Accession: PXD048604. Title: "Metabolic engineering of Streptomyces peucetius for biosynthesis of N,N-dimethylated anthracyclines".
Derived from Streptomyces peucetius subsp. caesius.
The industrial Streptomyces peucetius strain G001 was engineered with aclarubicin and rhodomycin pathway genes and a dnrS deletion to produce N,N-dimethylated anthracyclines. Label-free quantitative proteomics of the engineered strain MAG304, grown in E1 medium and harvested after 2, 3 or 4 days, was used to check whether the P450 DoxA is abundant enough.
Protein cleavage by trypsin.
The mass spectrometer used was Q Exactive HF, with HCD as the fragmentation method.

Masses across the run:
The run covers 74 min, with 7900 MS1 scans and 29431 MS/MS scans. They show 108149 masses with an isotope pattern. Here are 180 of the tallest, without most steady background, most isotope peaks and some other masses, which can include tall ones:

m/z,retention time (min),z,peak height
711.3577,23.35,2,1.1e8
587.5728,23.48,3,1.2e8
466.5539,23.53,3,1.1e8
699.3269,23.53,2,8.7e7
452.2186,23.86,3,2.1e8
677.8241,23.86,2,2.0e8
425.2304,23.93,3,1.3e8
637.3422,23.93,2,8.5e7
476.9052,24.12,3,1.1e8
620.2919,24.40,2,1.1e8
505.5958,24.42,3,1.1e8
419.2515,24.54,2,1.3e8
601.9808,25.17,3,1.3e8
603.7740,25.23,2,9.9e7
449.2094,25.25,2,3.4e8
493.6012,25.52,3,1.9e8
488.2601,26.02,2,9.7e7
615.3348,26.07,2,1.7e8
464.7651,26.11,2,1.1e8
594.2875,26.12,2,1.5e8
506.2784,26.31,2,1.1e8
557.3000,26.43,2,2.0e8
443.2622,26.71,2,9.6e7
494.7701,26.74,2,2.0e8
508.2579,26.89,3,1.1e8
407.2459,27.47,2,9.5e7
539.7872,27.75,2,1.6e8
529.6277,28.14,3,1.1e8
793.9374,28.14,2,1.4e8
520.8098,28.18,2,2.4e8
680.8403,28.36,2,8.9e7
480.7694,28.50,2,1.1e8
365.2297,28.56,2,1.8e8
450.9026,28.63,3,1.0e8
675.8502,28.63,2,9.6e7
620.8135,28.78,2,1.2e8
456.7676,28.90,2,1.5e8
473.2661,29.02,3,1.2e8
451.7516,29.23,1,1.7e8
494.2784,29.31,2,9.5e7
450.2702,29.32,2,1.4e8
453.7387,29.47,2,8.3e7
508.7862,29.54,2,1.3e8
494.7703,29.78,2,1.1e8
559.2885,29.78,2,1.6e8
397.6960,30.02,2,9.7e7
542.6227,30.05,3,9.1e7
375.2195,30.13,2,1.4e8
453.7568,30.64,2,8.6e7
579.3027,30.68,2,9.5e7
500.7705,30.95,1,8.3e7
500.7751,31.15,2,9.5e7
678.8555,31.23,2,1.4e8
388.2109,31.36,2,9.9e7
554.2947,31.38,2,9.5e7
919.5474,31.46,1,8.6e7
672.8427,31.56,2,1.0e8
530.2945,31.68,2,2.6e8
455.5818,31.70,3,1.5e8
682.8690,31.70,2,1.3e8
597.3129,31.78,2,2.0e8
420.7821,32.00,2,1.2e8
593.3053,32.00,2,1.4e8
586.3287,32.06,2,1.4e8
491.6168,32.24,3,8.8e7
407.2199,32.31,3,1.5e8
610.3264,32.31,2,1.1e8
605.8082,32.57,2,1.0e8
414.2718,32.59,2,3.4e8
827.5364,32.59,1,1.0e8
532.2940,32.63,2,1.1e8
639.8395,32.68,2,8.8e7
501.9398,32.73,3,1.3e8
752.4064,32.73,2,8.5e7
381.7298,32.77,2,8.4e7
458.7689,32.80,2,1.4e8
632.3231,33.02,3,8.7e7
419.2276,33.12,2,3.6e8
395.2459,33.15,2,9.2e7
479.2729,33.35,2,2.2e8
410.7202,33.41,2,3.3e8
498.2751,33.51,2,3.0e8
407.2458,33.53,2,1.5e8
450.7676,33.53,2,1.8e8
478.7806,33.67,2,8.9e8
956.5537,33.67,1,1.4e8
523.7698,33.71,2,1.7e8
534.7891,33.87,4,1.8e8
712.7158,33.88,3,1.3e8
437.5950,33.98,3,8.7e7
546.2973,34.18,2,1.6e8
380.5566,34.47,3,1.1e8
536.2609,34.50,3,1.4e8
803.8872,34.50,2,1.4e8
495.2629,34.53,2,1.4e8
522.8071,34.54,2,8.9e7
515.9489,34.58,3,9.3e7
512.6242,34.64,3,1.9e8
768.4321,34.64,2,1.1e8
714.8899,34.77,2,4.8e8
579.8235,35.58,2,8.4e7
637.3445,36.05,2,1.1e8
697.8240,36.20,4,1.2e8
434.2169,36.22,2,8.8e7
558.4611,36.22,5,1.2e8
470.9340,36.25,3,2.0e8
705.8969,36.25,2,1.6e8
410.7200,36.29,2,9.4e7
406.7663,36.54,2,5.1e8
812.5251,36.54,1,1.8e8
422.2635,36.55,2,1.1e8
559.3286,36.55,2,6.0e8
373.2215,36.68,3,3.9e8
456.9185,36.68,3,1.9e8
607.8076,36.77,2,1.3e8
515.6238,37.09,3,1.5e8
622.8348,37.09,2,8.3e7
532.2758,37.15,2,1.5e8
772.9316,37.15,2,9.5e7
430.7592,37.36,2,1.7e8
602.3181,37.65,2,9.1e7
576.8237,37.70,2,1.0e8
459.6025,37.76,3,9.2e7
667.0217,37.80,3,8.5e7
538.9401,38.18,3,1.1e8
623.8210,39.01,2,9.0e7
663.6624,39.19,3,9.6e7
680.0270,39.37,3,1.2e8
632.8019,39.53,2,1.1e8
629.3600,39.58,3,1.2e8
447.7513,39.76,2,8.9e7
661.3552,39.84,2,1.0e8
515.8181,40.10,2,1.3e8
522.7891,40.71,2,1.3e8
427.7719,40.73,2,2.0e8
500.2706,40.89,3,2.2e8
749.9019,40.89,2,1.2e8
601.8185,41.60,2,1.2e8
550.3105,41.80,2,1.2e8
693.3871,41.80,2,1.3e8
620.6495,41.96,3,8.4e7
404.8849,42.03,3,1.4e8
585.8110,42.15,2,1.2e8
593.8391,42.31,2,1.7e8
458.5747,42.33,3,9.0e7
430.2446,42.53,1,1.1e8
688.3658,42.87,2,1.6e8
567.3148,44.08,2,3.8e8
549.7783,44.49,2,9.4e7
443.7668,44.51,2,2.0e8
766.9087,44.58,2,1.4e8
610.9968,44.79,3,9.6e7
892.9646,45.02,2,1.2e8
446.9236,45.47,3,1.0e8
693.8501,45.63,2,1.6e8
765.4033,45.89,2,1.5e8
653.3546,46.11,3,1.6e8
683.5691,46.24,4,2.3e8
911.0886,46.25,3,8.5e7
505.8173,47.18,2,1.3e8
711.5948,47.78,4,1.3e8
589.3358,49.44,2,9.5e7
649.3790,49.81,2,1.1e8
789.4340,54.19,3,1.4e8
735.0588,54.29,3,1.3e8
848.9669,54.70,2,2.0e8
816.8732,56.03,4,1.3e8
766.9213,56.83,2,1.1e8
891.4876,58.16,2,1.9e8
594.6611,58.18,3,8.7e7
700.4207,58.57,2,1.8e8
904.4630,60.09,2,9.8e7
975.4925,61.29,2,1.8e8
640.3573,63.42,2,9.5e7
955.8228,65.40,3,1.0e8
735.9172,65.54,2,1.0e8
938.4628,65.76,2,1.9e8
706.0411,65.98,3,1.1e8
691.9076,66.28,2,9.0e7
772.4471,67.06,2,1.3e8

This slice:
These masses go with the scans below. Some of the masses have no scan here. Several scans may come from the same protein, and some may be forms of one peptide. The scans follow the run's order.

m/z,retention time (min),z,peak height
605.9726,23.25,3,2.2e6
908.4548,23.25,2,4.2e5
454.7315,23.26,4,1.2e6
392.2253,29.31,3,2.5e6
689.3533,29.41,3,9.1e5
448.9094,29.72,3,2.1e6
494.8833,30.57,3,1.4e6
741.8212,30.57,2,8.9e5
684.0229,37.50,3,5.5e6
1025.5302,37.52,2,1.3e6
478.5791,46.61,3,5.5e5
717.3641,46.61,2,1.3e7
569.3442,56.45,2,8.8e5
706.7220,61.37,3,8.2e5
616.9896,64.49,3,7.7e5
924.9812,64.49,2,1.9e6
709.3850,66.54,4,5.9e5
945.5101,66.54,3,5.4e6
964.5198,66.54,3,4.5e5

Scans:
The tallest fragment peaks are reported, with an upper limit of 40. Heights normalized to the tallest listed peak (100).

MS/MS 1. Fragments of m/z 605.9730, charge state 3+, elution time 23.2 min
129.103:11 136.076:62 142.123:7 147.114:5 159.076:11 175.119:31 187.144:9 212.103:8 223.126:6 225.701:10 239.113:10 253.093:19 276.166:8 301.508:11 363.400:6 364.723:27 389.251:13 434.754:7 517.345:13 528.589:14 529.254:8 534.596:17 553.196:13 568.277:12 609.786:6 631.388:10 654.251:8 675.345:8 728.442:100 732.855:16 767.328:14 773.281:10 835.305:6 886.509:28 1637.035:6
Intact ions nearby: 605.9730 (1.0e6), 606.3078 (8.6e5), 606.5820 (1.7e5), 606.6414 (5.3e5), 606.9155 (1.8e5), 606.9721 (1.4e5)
Annotation: 175.12: y(1) | 276.17: y(2) | 389.25: y(3) | 517.35: y(4) | 631.39: y(5) | 728.44: y(6) | 364.72: y(6)^2+ | 886.51: y(8) | 675.35: y(12)^2+ | 732.86: y(13)^2+ | 534.60: y(14)^3+ | 568.28: y(15)^3+ | 767.33: b(7) | 434.75: y(8)-18^2+ | 187.14: a(2) | 159.08: internal GT | 212.10: internal PN | 239.11: internal TH | 253.09: internal HD | 136.08: Imm-Y
Interpretation: ITHDADNYGTPNKLTR [99%]
Protein: Aminodeoxyfutalosine synthase (mqnE, A0ABY6I9M1)

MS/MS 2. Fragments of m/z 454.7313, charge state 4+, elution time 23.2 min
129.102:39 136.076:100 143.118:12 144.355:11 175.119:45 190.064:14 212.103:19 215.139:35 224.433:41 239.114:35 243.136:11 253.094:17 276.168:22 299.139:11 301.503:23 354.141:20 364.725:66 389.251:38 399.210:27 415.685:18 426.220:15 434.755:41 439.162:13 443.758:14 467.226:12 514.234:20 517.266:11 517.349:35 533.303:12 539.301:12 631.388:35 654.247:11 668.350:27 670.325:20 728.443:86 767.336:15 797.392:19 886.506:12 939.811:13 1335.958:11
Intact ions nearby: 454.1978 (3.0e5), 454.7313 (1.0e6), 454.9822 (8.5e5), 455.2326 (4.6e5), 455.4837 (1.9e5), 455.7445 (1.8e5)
The same neutral mass as scan 1, in a different charge state and at about the same time. Shared peaks include that scan's y(1), y(2), y(3), y(4), y(5), y(6), y(6)^2+ and y(8).
Annotation: 175.12: y(1) | 276.17: y(2) | 389.25: y(3) | 517.35: y(4) | 631.39: y(5) | 728.44: y(6) | 364.73: y(6)^2+ | 886.51: y(8) | 443.76: y(8)^2+ | 215.14: b(2) | 467.23: b(4) | 767.34: b(7) | 434.76: y(8)-18^2+ | 212.10: internal PN | 239.11: internal TH | 253.09: internal HD | 354.14: internal THD | 136.08: Imm-Y
Interpretation: ITHDADNYGTPNKLTR [99%]
Protein: Aminodeoxyfutalosine synthase (mqnE, A0ABY6I9M1)

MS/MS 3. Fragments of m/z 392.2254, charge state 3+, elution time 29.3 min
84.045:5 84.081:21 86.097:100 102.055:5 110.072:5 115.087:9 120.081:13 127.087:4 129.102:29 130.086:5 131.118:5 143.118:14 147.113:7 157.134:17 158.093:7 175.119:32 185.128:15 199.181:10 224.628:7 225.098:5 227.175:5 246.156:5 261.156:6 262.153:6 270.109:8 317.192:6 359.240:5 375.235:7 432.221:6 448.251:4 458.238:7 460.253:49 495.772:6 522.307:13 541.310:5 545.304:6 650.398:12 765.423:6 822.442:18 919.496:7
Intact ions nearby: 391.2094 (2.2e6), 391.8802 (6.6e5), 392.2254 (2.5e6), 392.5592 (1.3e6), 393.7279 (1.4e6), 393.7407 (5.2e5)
Annotation: 175.12: y(1) | 246.16: y(2) | 359.24: y(3) | 522.31: y(4) | 650.40: y(5) | 765.42: y(6) | 822.44: y(7) | 919.50: y(8) | 460.25: y(8)^2+ | 495.77: y(9)^2+ | 185.13: b(2) | 158.09: y(1)-17 | 317.19: y(5)-17^2+ | 157.13: a(2) | 270.11: internal PGD | 84.08: Imm-K-17 | 86.10: Imm-L/I
Interpretation: IAAPGDKYLAR [99%]
Protein: PQQ-binding-like beta-propeller repeat protein (OGH68_14535, A0ABY6I6F1)

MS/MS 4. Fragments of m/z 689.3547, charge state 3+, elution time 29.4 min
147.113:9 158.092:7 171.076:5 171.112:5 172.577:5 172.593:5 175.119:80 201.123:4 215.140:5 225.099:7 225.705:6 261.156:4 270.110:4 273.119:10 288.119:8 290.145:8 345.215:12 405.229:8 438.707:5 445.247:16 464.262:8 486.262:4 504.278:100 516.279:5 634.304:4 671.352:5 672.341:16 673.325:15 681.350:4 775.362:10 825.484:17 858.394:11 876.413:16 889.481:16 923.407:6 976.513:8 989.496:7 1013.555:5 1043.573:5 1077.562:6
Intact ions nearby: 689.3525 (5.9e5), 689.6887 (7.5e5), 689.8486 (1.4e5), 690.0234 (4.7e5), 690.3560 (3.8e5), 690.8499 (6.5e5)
Annotation: 147.11: y(1) | 889.48: y(8) | 976.51: y(9) | 1077.56: y(10) | 516.28: b(6) | 775.36: b(9) | 876.41: b(10) | 438.71: b(10)^2+ | 989.50: b(11) | 825.48: y(8)-64 | 858.39: b(10)-18
Interpretation: KSASAASGDTLTSPM[+15.9949]QGTIVK [90%]

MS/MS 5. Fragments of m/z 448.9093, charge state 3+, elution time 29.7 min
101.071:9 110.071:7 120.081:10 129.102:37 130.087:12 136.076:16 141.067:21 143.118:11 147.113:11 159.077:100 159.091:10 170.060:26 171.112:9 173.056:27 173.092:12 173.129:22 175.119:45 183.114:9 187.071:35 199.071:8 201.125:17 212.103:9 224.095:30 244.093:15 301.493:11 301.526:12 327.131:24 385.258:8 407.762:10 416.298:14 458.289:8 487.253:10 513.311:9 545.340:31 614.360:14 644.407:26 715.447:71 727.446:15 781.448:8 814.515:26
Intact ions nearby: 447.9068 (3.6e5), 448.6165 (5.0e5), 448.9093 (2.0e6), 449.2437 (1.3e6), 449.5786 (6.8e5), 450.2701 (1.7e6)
Annotation: 175.12: y(1) | 416.30: y(3) | 545.34: y(4) | 644.41: y(5) | 715.45: y(6) | 814.52: y(7) | 407.76: y(7)^2+ | 458.29: y(8)^2+ | 187.07: b(2) | 513.31: y(10)-18^2+ | 159.08: a(2) | 143.12: internal VA-28 | 171.11: internal VA | 173.06: internal DG | 173.09: internal AT | 173.13: internal TV-28 | 183.11: internal TV-18 | 201.13: internal TV | 244.09: internal ADG
Interpretation: DADGATVAVEIKR [99%]

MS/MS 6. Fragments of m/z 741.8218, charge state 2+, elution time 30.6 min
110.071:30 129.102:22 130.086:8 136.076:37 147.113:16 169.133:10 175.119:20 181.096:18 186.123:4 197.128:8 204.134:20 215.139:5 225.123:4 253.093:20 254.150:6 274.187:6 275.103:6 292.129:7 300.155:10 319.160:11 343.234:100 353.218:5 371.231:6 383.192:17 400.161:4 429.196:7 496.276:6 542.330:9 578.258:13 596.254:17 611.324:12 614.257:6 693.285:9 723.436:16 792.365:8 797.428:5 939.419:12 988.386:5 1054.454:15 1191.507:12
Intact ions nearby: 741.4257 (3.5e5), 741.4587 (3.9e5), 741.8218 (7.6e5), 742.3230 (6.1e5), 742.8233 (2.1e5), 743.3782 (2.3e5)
Annotation: 147.11: y(1) | 204.13: y(2) | 319.16: y(3) | 578.26: y(5) | 693.29: y(6) | 792.37: y(7) | 939.42: y(8) | 1054.45: y(9) | 1191.51: y(10) | 596.25: y(10)^2+ | 292.13: b(2) | 429.20: b(3) | 129.10: y(1)-18 | 130.09: y(1)-17 | 186.12: y(2)-18 | 275.10: b(2)-17 | 253.09: internal HD | 400.16: internal HDF | 110.07: Imm-H | 136.08: Imm-Y
Interpretation: YQHDFVDMQDGK [99%]
Protein: Aminodeoxyfutalosine synthase (mqnE, A0ABY6I9M1)

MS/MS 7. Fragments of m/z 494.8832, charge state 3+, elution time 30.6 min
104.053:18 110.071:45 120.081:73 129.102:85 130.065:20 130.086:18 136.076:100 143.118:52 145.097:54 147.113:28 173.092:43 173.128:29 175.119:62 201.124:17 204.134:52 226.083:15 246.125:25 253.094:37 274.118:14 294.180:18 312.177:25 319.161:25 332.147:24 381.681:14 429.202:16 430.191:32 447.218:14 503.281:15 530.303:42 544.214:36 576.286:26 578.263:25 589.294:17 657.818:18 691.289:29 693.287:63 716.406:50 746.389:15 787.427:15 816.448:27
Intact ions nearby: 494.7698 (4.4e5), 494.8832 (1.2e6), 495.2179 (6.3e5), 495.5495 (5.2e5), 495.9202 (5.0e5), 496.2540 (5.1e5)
The same neutral mass as scan 6, at another charge and at about the same time. The peaks in common include scan 6's y(1), y(2), y(3), y(5) and y(6).
Annotation: 147.11: y(1) | 204.13: y(2) | 319.16: y(3) | 447.22: y(4) | 578.26: y(5) | 693.29: y(6) | 544.21: b(4) | 691.29: b(5) | 129.10: y(1)-18 | 130.09: y(1)-17 | 430.19: y(4)-17 | 274.12: b(2)-18 | 253.09: internal HD | 104.05: Imm-M | 110.07: Imm-H | 120.08: Imm-F | 136.08: Imm-Y
Interpretation: YQHDFVDMQDGK [99%]
Protein: Aminodeoxyfutalosine synthase (mqnE, A0ABY6I9M1)

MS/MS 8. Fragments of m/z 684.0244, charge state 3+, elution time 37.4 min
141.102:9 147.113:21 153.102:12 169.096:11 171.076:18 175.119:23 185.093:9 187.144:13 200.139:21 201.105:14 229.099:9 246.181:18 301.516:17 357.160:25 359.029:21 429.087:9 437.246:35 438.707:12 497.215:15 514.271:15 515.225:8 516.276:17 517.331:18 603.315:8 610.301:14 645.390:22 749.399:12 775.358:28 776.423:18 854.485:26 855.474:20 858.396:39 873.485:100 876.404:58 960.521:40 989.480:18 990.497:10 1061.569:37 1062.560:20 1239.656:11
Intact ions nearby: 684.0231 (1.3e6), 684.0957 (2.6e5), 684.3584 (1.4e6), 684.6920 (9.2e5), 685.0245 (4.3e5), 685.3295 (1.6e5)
Relative to scan 4, this peptide measures about 15.99 Da lighter. Shared peaks include scan 4's b(6), b(9), b(10), b(10)^2+, b(11) and y(1). Moved by the same mass: scan 4's y(8) to 873.49, y(9) to 960.52, y(10) to 1061.57.
Annotation: 147.11: y(1) | 246.18: y(2) | 517.33: y(5) | 645.39: y(6) | 873.49: y(8) | 437.25: y(8)^2+ | 960.52: y(9) | 1061.57: y(10) | 516.28: b(6) | 603.32: b(7) | 775.36: b(9) | 876.40: b(10) | 438.71: b(10)^2+ | 989.48: b(11) | 855.47: y(8)-18 | 858.40: b(10)-18 | 185.09: internal SP | 201.11: internal PM-28 | 229.10: internal PM | 357.16: internal PMQ | 515.23: internal PMQGT
Interpretation: KSASAASGDTLTSPMQGTIVK [99%]

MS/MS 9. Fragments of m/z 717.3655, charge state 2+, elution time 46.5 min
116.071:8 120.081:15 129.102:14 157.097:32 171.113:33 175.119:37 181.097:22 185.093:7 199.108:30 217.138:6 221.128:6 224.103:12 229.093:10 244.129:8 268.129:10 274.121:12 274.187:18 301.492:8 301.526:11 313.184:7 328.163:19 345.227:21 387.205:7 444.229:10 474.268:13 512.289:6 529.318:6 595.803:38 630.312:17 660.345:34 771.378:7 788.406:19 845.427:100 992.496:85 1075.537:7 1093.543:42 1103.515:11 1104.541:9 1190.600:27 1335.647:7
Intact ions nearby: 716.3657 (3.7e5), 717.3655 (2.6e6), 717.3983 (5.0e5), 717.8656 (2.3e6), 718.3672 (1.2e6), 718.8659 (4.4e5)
Annotation: 175.12: y(1) | 274.19: y(2) | 345.23: y(3) | 474.27: y(4) | 660.35: y(5) | 788.41: y(6) | 845.43: y(7) | 992.50: y(8) | 1093.54: y(9) | 1190.60: y(10) | 595.80: y(10)^2+ | 157.10: b(2) | 244.13: b(3) | 771.38: y(6)-17 | 1075.54: y(9)-18 | 630.31: y(11)-18^2+ | 129.10: a(2) | 171.11: internal AV | 181.10: internal PT-18 | 185.09: internal SP | 199.11: internal PT | 120.08: Imm-F
Interpretation: VGSPTFGQWEAVR [99%]

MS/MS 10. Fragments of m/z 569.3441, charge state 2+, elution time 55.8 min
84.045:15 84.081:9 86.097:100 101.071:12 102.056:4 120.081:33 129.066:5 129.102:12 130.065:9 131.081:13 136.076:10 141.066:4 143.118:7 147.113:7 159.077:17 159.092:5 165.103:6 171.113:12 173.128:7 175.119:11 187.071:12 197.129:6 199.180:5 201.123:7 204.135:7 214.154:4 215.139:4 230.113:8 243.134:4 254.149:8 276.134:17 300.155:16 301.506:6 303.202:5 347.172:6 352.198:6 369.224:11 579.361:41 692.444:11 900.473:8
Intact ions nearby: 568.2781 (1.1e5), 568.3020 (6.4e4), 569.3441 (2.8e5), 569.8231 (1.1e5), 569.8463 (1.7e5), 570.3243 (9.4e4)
Annotation: 175.12: y(1) | 369.22: y(3) | 579.36: y(5) | 692.44: y(6) | 171.11: b(2) | 352.20: y(3)-17 | 143.12: a(2) | 276.13: internal FQ | 347.17: internal AFQ | 84.05: Imm-Q-17 | 86.10: Imm-L/I | 101.07: Imm-Q | 120.08: Imm-F
Interpretation: VAFQLPLPPR [99%]
Protein: PQQ-binding-like beta-propeller repeat protein (OGH68_14535, A0ABY6I6F1)

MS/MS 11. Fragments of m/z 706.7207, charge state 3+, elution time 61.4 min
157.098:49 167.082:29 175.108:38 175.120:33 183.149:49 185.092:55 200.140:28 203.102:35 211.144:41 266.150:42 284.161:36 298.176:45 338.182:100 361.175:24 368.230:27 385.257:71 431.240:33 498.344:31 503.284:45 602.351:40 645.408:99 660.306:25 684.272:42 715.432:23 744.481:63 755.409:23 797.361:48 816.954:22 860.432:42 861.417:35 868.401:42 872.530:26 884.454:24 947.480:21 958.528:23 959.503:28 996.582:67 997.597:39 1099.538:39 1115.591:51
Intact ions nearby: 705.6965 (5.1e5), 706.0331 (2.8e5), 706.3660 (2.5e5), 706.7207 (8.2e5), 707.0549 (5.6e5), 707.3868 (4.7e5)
Annotation: 175.12: y(1) | 385.26: y(3) | 498.34: y(4) | 645.41: y(5) | 744.48: y(6) | 872.53: y(7) | 755.41: b(6) | 884.45: b(7) | 1099.54: b(10) | 368.23: y(3)-17
Interpretation: LRELQDETGGFQVFIPLR [99%]
Protein: Aminodeoxyfutalosine synthase (mqnE, A0ABY6I9M1)

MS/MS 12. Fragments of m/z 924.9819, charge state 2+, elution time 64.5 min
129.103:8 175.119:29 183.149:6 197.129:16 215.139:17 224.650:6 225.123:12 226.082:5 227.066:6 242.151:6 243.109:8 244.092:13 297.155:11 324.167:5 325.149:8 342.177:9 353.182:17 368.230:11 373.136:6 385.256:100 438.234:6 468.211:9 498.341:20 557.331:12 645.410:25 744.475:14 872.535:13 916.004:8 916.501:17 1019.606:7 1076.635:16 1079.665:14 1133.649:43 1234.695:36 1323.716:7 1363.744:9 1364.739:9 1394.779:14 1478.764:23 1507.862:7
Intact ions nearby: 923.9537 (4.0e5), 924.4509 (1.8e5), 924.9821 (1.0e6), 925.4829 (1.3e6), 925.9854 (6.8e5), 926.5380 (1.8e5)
Relative to scan 11, the neutral mass is about 269.19 Da lighter. Recurring here: scan 11's y(1), y(3), y(4), y(5), y(6) and y(7).
Annotation: 175.12: y(1) | 385.26: y(3) | 498.34: y(4) | 645.41: y(5) | 744.48: y(6) | 872.54: y(7) | 1019.61: y(8) | 1076.64: y(9) | 1133.65: y(10) | 1234.70: y(11) | 1363.74: y(12) | 1478.76: y(13) | 368.23: y(3)-17 | 225.12: b(2)-18 | 353.18: b(3)-18 | 468.21: b(4)-18 | 215.14: a(2) | 242.15: internal LQ | 244.09: internal QD | 373.14: internal QDE | 1364.74: y(12) iso1
Interpretation: ELQDETGGFQVFIPLR [99%]
Protein: Aminodeoxyfutalosine synthase (mqnE, A0ABY6I9M1)

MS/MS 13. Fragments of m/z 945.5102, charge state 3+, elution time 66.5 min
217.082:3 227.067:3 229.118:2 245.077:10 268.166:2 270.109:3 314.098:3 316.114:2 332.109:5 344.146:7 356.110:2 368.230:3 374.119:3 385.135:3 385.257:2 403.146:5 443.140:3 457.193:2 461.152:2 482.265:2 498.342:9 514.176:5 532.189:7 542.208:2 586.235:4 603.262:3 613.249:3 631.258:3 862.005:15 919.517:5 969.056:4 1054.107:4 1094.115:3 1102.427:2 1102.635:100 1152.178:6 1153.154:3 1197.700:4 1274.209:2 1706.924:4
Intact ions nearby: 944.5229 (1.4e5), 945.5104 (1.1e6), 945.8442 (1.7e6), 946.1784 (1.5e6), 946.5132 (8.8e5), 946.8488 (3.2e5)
Annotation: 385.26: y(3) | 498.34: y(4) | 1197.70: y(11) | 862.01: y(16)^2+ | 919.52: y(17)^2+ | 969.06: y(18)^2+ | 1054.11: y(20)^2+ | 1102.64: y(21)^2+ | 1152.18: y(22)^2+ | 1274.21: y(24)^2+ | 403.15: b(4) | 532.19: b(5) | 631.26: b(6) | 368.23: y(3)-17 | 1094.12: y(21)-17^2+ | 270.11: b(3)-18 | 385.14: b(4)-18 | 514.18: b(5)-18 | 613.25: b(6)-18 | 603.26: a(6) | 217.08: internal SE | 227.07: internal ED-18 | 229.12: internal EV | 245.08: internal ED | 268.17: internal PGL | 314.10: internal SED-18 | 332.11: internal SED | 344.15: internal DEV | 356.11: internal EDE-18 | 374.12: internal EDE | 461.15: internal SEDE | 482.27: internal PGLVD
Interpretation: ASEDEVPGLVDAAINRPFALAAELPLR [90%]

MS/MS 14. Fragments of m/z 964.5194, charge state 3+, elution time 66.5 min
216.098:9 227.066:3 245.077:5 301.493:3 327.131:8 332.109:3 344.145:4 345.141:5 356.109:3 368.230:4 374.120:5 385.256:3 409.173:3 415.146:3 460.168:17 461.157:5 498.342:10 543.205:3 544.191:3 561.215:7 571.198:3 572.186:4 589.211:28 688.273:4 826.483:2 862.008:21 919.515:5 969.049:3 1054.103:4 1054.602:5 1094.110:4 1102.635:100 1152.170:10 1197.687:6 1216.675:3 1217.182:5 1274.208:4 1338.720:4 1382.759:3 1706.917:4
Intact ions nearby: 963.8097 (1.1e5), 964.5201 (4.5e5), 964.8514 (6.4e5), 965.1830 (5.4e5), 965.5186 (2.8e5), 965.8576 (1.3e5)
Compared with scan 13, this peptide measures about 57.03 Da heavier. The peaks in common include scan 13's y(11), y(16)^2+, y(17)^2+, y(18)^2+, y(20)^2+, y(21)^2+, y(22)^2+ and y(24)^2+. Shifted by that mass: that scan's b(4) to 460.17, b(5) to 589.21, b(6) to 688.27.
Annotation: 385.26: y(3) | 498.34: y(4) | 1197.69: y(11) | 826.48: y(15)^2+ | 862.01: y(16)^2+ | 919.52: y(17)^2+ | 969.05: y(18)^2+ | 1054.10: y(20)^2+ | 1102.64: y(21)^2+ | 1152.17: y(22)^2+ | 1216.68: y(23)^2+ | 1274.21: y(24)^2+ | 1338.72: y(25)^2+ | 216.10: b(2) | 345.14: b(3) | 460.17: b(4) | 589.21: b(5) | 688.27: b(6) | 368.23: y(3)-17 | 1094.11: y(21)-17^2+ | 327.13: b(3)-18 | 571.20: b(5)-18 | 561.22: a(5) | 227.07: internal ED-18 | 245.08: internal ED | 332.11: internal SED | 344.15: internal DEV | 356.11: internal EDE-18 | 374.12: internal EDE | 1054.60: y(20)^2+ iso1 | 1217.18: y(23)^2+ iso1
Interpretation: [+57.0215]-ASEDEVPGLVDAAINRPFALAAELPLR [65%]

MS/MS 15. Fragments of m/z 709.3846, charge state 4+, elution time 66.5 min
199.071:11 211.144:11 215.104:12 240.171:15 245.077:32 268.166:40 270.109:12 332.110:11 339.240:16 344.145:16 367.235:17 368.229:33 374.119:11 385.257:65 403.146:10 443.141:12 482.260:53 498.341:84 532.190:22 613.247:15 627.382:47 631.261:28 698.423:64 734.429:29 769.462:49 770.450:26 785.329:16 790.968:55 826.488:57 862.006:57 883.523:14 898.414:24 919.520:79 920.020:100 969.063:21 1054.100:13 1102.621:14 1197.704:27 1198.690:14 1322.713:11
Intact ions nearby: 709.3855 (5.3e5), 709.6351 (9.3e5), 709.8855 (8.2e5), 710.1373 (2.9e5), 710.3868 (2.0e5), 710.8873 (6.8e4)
The same neutral mass as scan 13, in a different charge state and at about the same time. Shared peaks include scan 13's y(3), y(4), y(11), y(16)^2+, y(17)^2+, y(18)^2+, y(20)^2+ and y(21)^2+.
Annotation: 385.26: y(3) | 498.34: y(4) | 627.38: y(5) | 698.42: y(6) | 769.46: y(7) | 1197.70: y(11) | 734.43: y(13)^2+ | 790.97: y(14)^2+ | 826.49: y(15)^2+ | 862.01: y(16)^2+ | 919.52: y(17)^2+ | 969.06: y(18)^2+ | 1054.10: y(20)^2+ | 1102.62: y(21)^2+ | 403.15: b(4) | 532.19: b(5) | 631.26: b(6) | 785.33: b(8) | 898.41: b(9) | 368.23: y(3)-17 | 270.11: b(3)-18 | 613.25: b(6)-18 | 211.14: internal LP | 215.10: internal VD | 245.08: internal ED | 268.17: internal PGL | 332.11: internal SED | 344.15: internal DEV | 367.24: internal VPGL | 374.12: internal EDE | 482.26: internal PGLVD | 920.02: y(17)^2+ iso1
Interpretation: ASEDEVPGLVDAAINRPFALAAELPLR [99%]

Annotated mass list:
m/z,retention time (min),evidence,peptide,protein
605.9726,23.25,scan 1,ITHDADNYGTPNKLTR,mqnE
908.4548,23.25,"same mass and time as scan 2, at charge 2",ITHDADNYGTPNKLTR,mqnE
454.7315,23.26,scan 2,ITHDADNYGTPNKLTR,mqnE
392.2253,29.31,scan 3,IAAPGDKYLAR,PQQ-binding-like beta-propeller repeat protein (A0ABY6I6F1)
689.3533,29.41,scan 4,KSASAASGDTLTSPM[+15.9949]QGTIVK,-
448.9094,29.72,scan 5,DADGATVAVEIKR,-
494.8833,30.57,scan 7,YQHDFVDMQDGK,mqnE
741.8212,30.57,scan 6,YQHDFVDMQDGK,mqnE
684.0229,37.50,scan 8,KSASAASGDTLTSPMQGTIVK,-
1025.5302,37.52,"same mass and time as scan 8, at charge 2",KSASAASGDTLTSPMQGTIVK,-
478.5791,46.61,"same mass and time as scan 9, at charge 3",VGSPTFGQWEAVR,-
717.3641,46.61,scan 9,VGSPTFGQWEAVR,-
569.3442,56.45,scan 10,VAFQLPLPPR,PQQ-binding-like beta-propeller repeat protein (A0ABY6I6F1)
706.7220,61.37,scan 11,LRELQDETGGFQVFIPLR,mqnE
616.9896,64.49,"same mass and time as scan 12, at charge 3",ELQDETGGFQVFIPLR,mqnE
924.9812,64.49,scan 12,ELQDETGGFQVFIPLR,mqnE
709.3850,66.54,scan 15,ASEDEVPGLVDAAINRPFALAAELPLR,-
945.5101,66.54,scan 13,ASEDEVPGLVDAAINRPFALAAELPLR,-
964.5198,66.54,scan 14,[+57.0215]-ASEDEVPGLVDAAINRPFALAAELPLR (uncertain),-

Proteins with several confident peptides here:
- Scans 1, 2, 6, 7, 11 and 12: 4 peptides of Aminodeoxyfutalosine synthase (mqnE, A0ABY6I9M1). These scans cover residues 234-263 and 329-344 of its 387 residues.
- Scans 3 and 10: 2 peptides of PQQ-binding-like beta-propeller repeat protein (OGH68_14535, A0ABY6I6F1). These scans cover residues 203-212 and 447-457 of its 616 residues.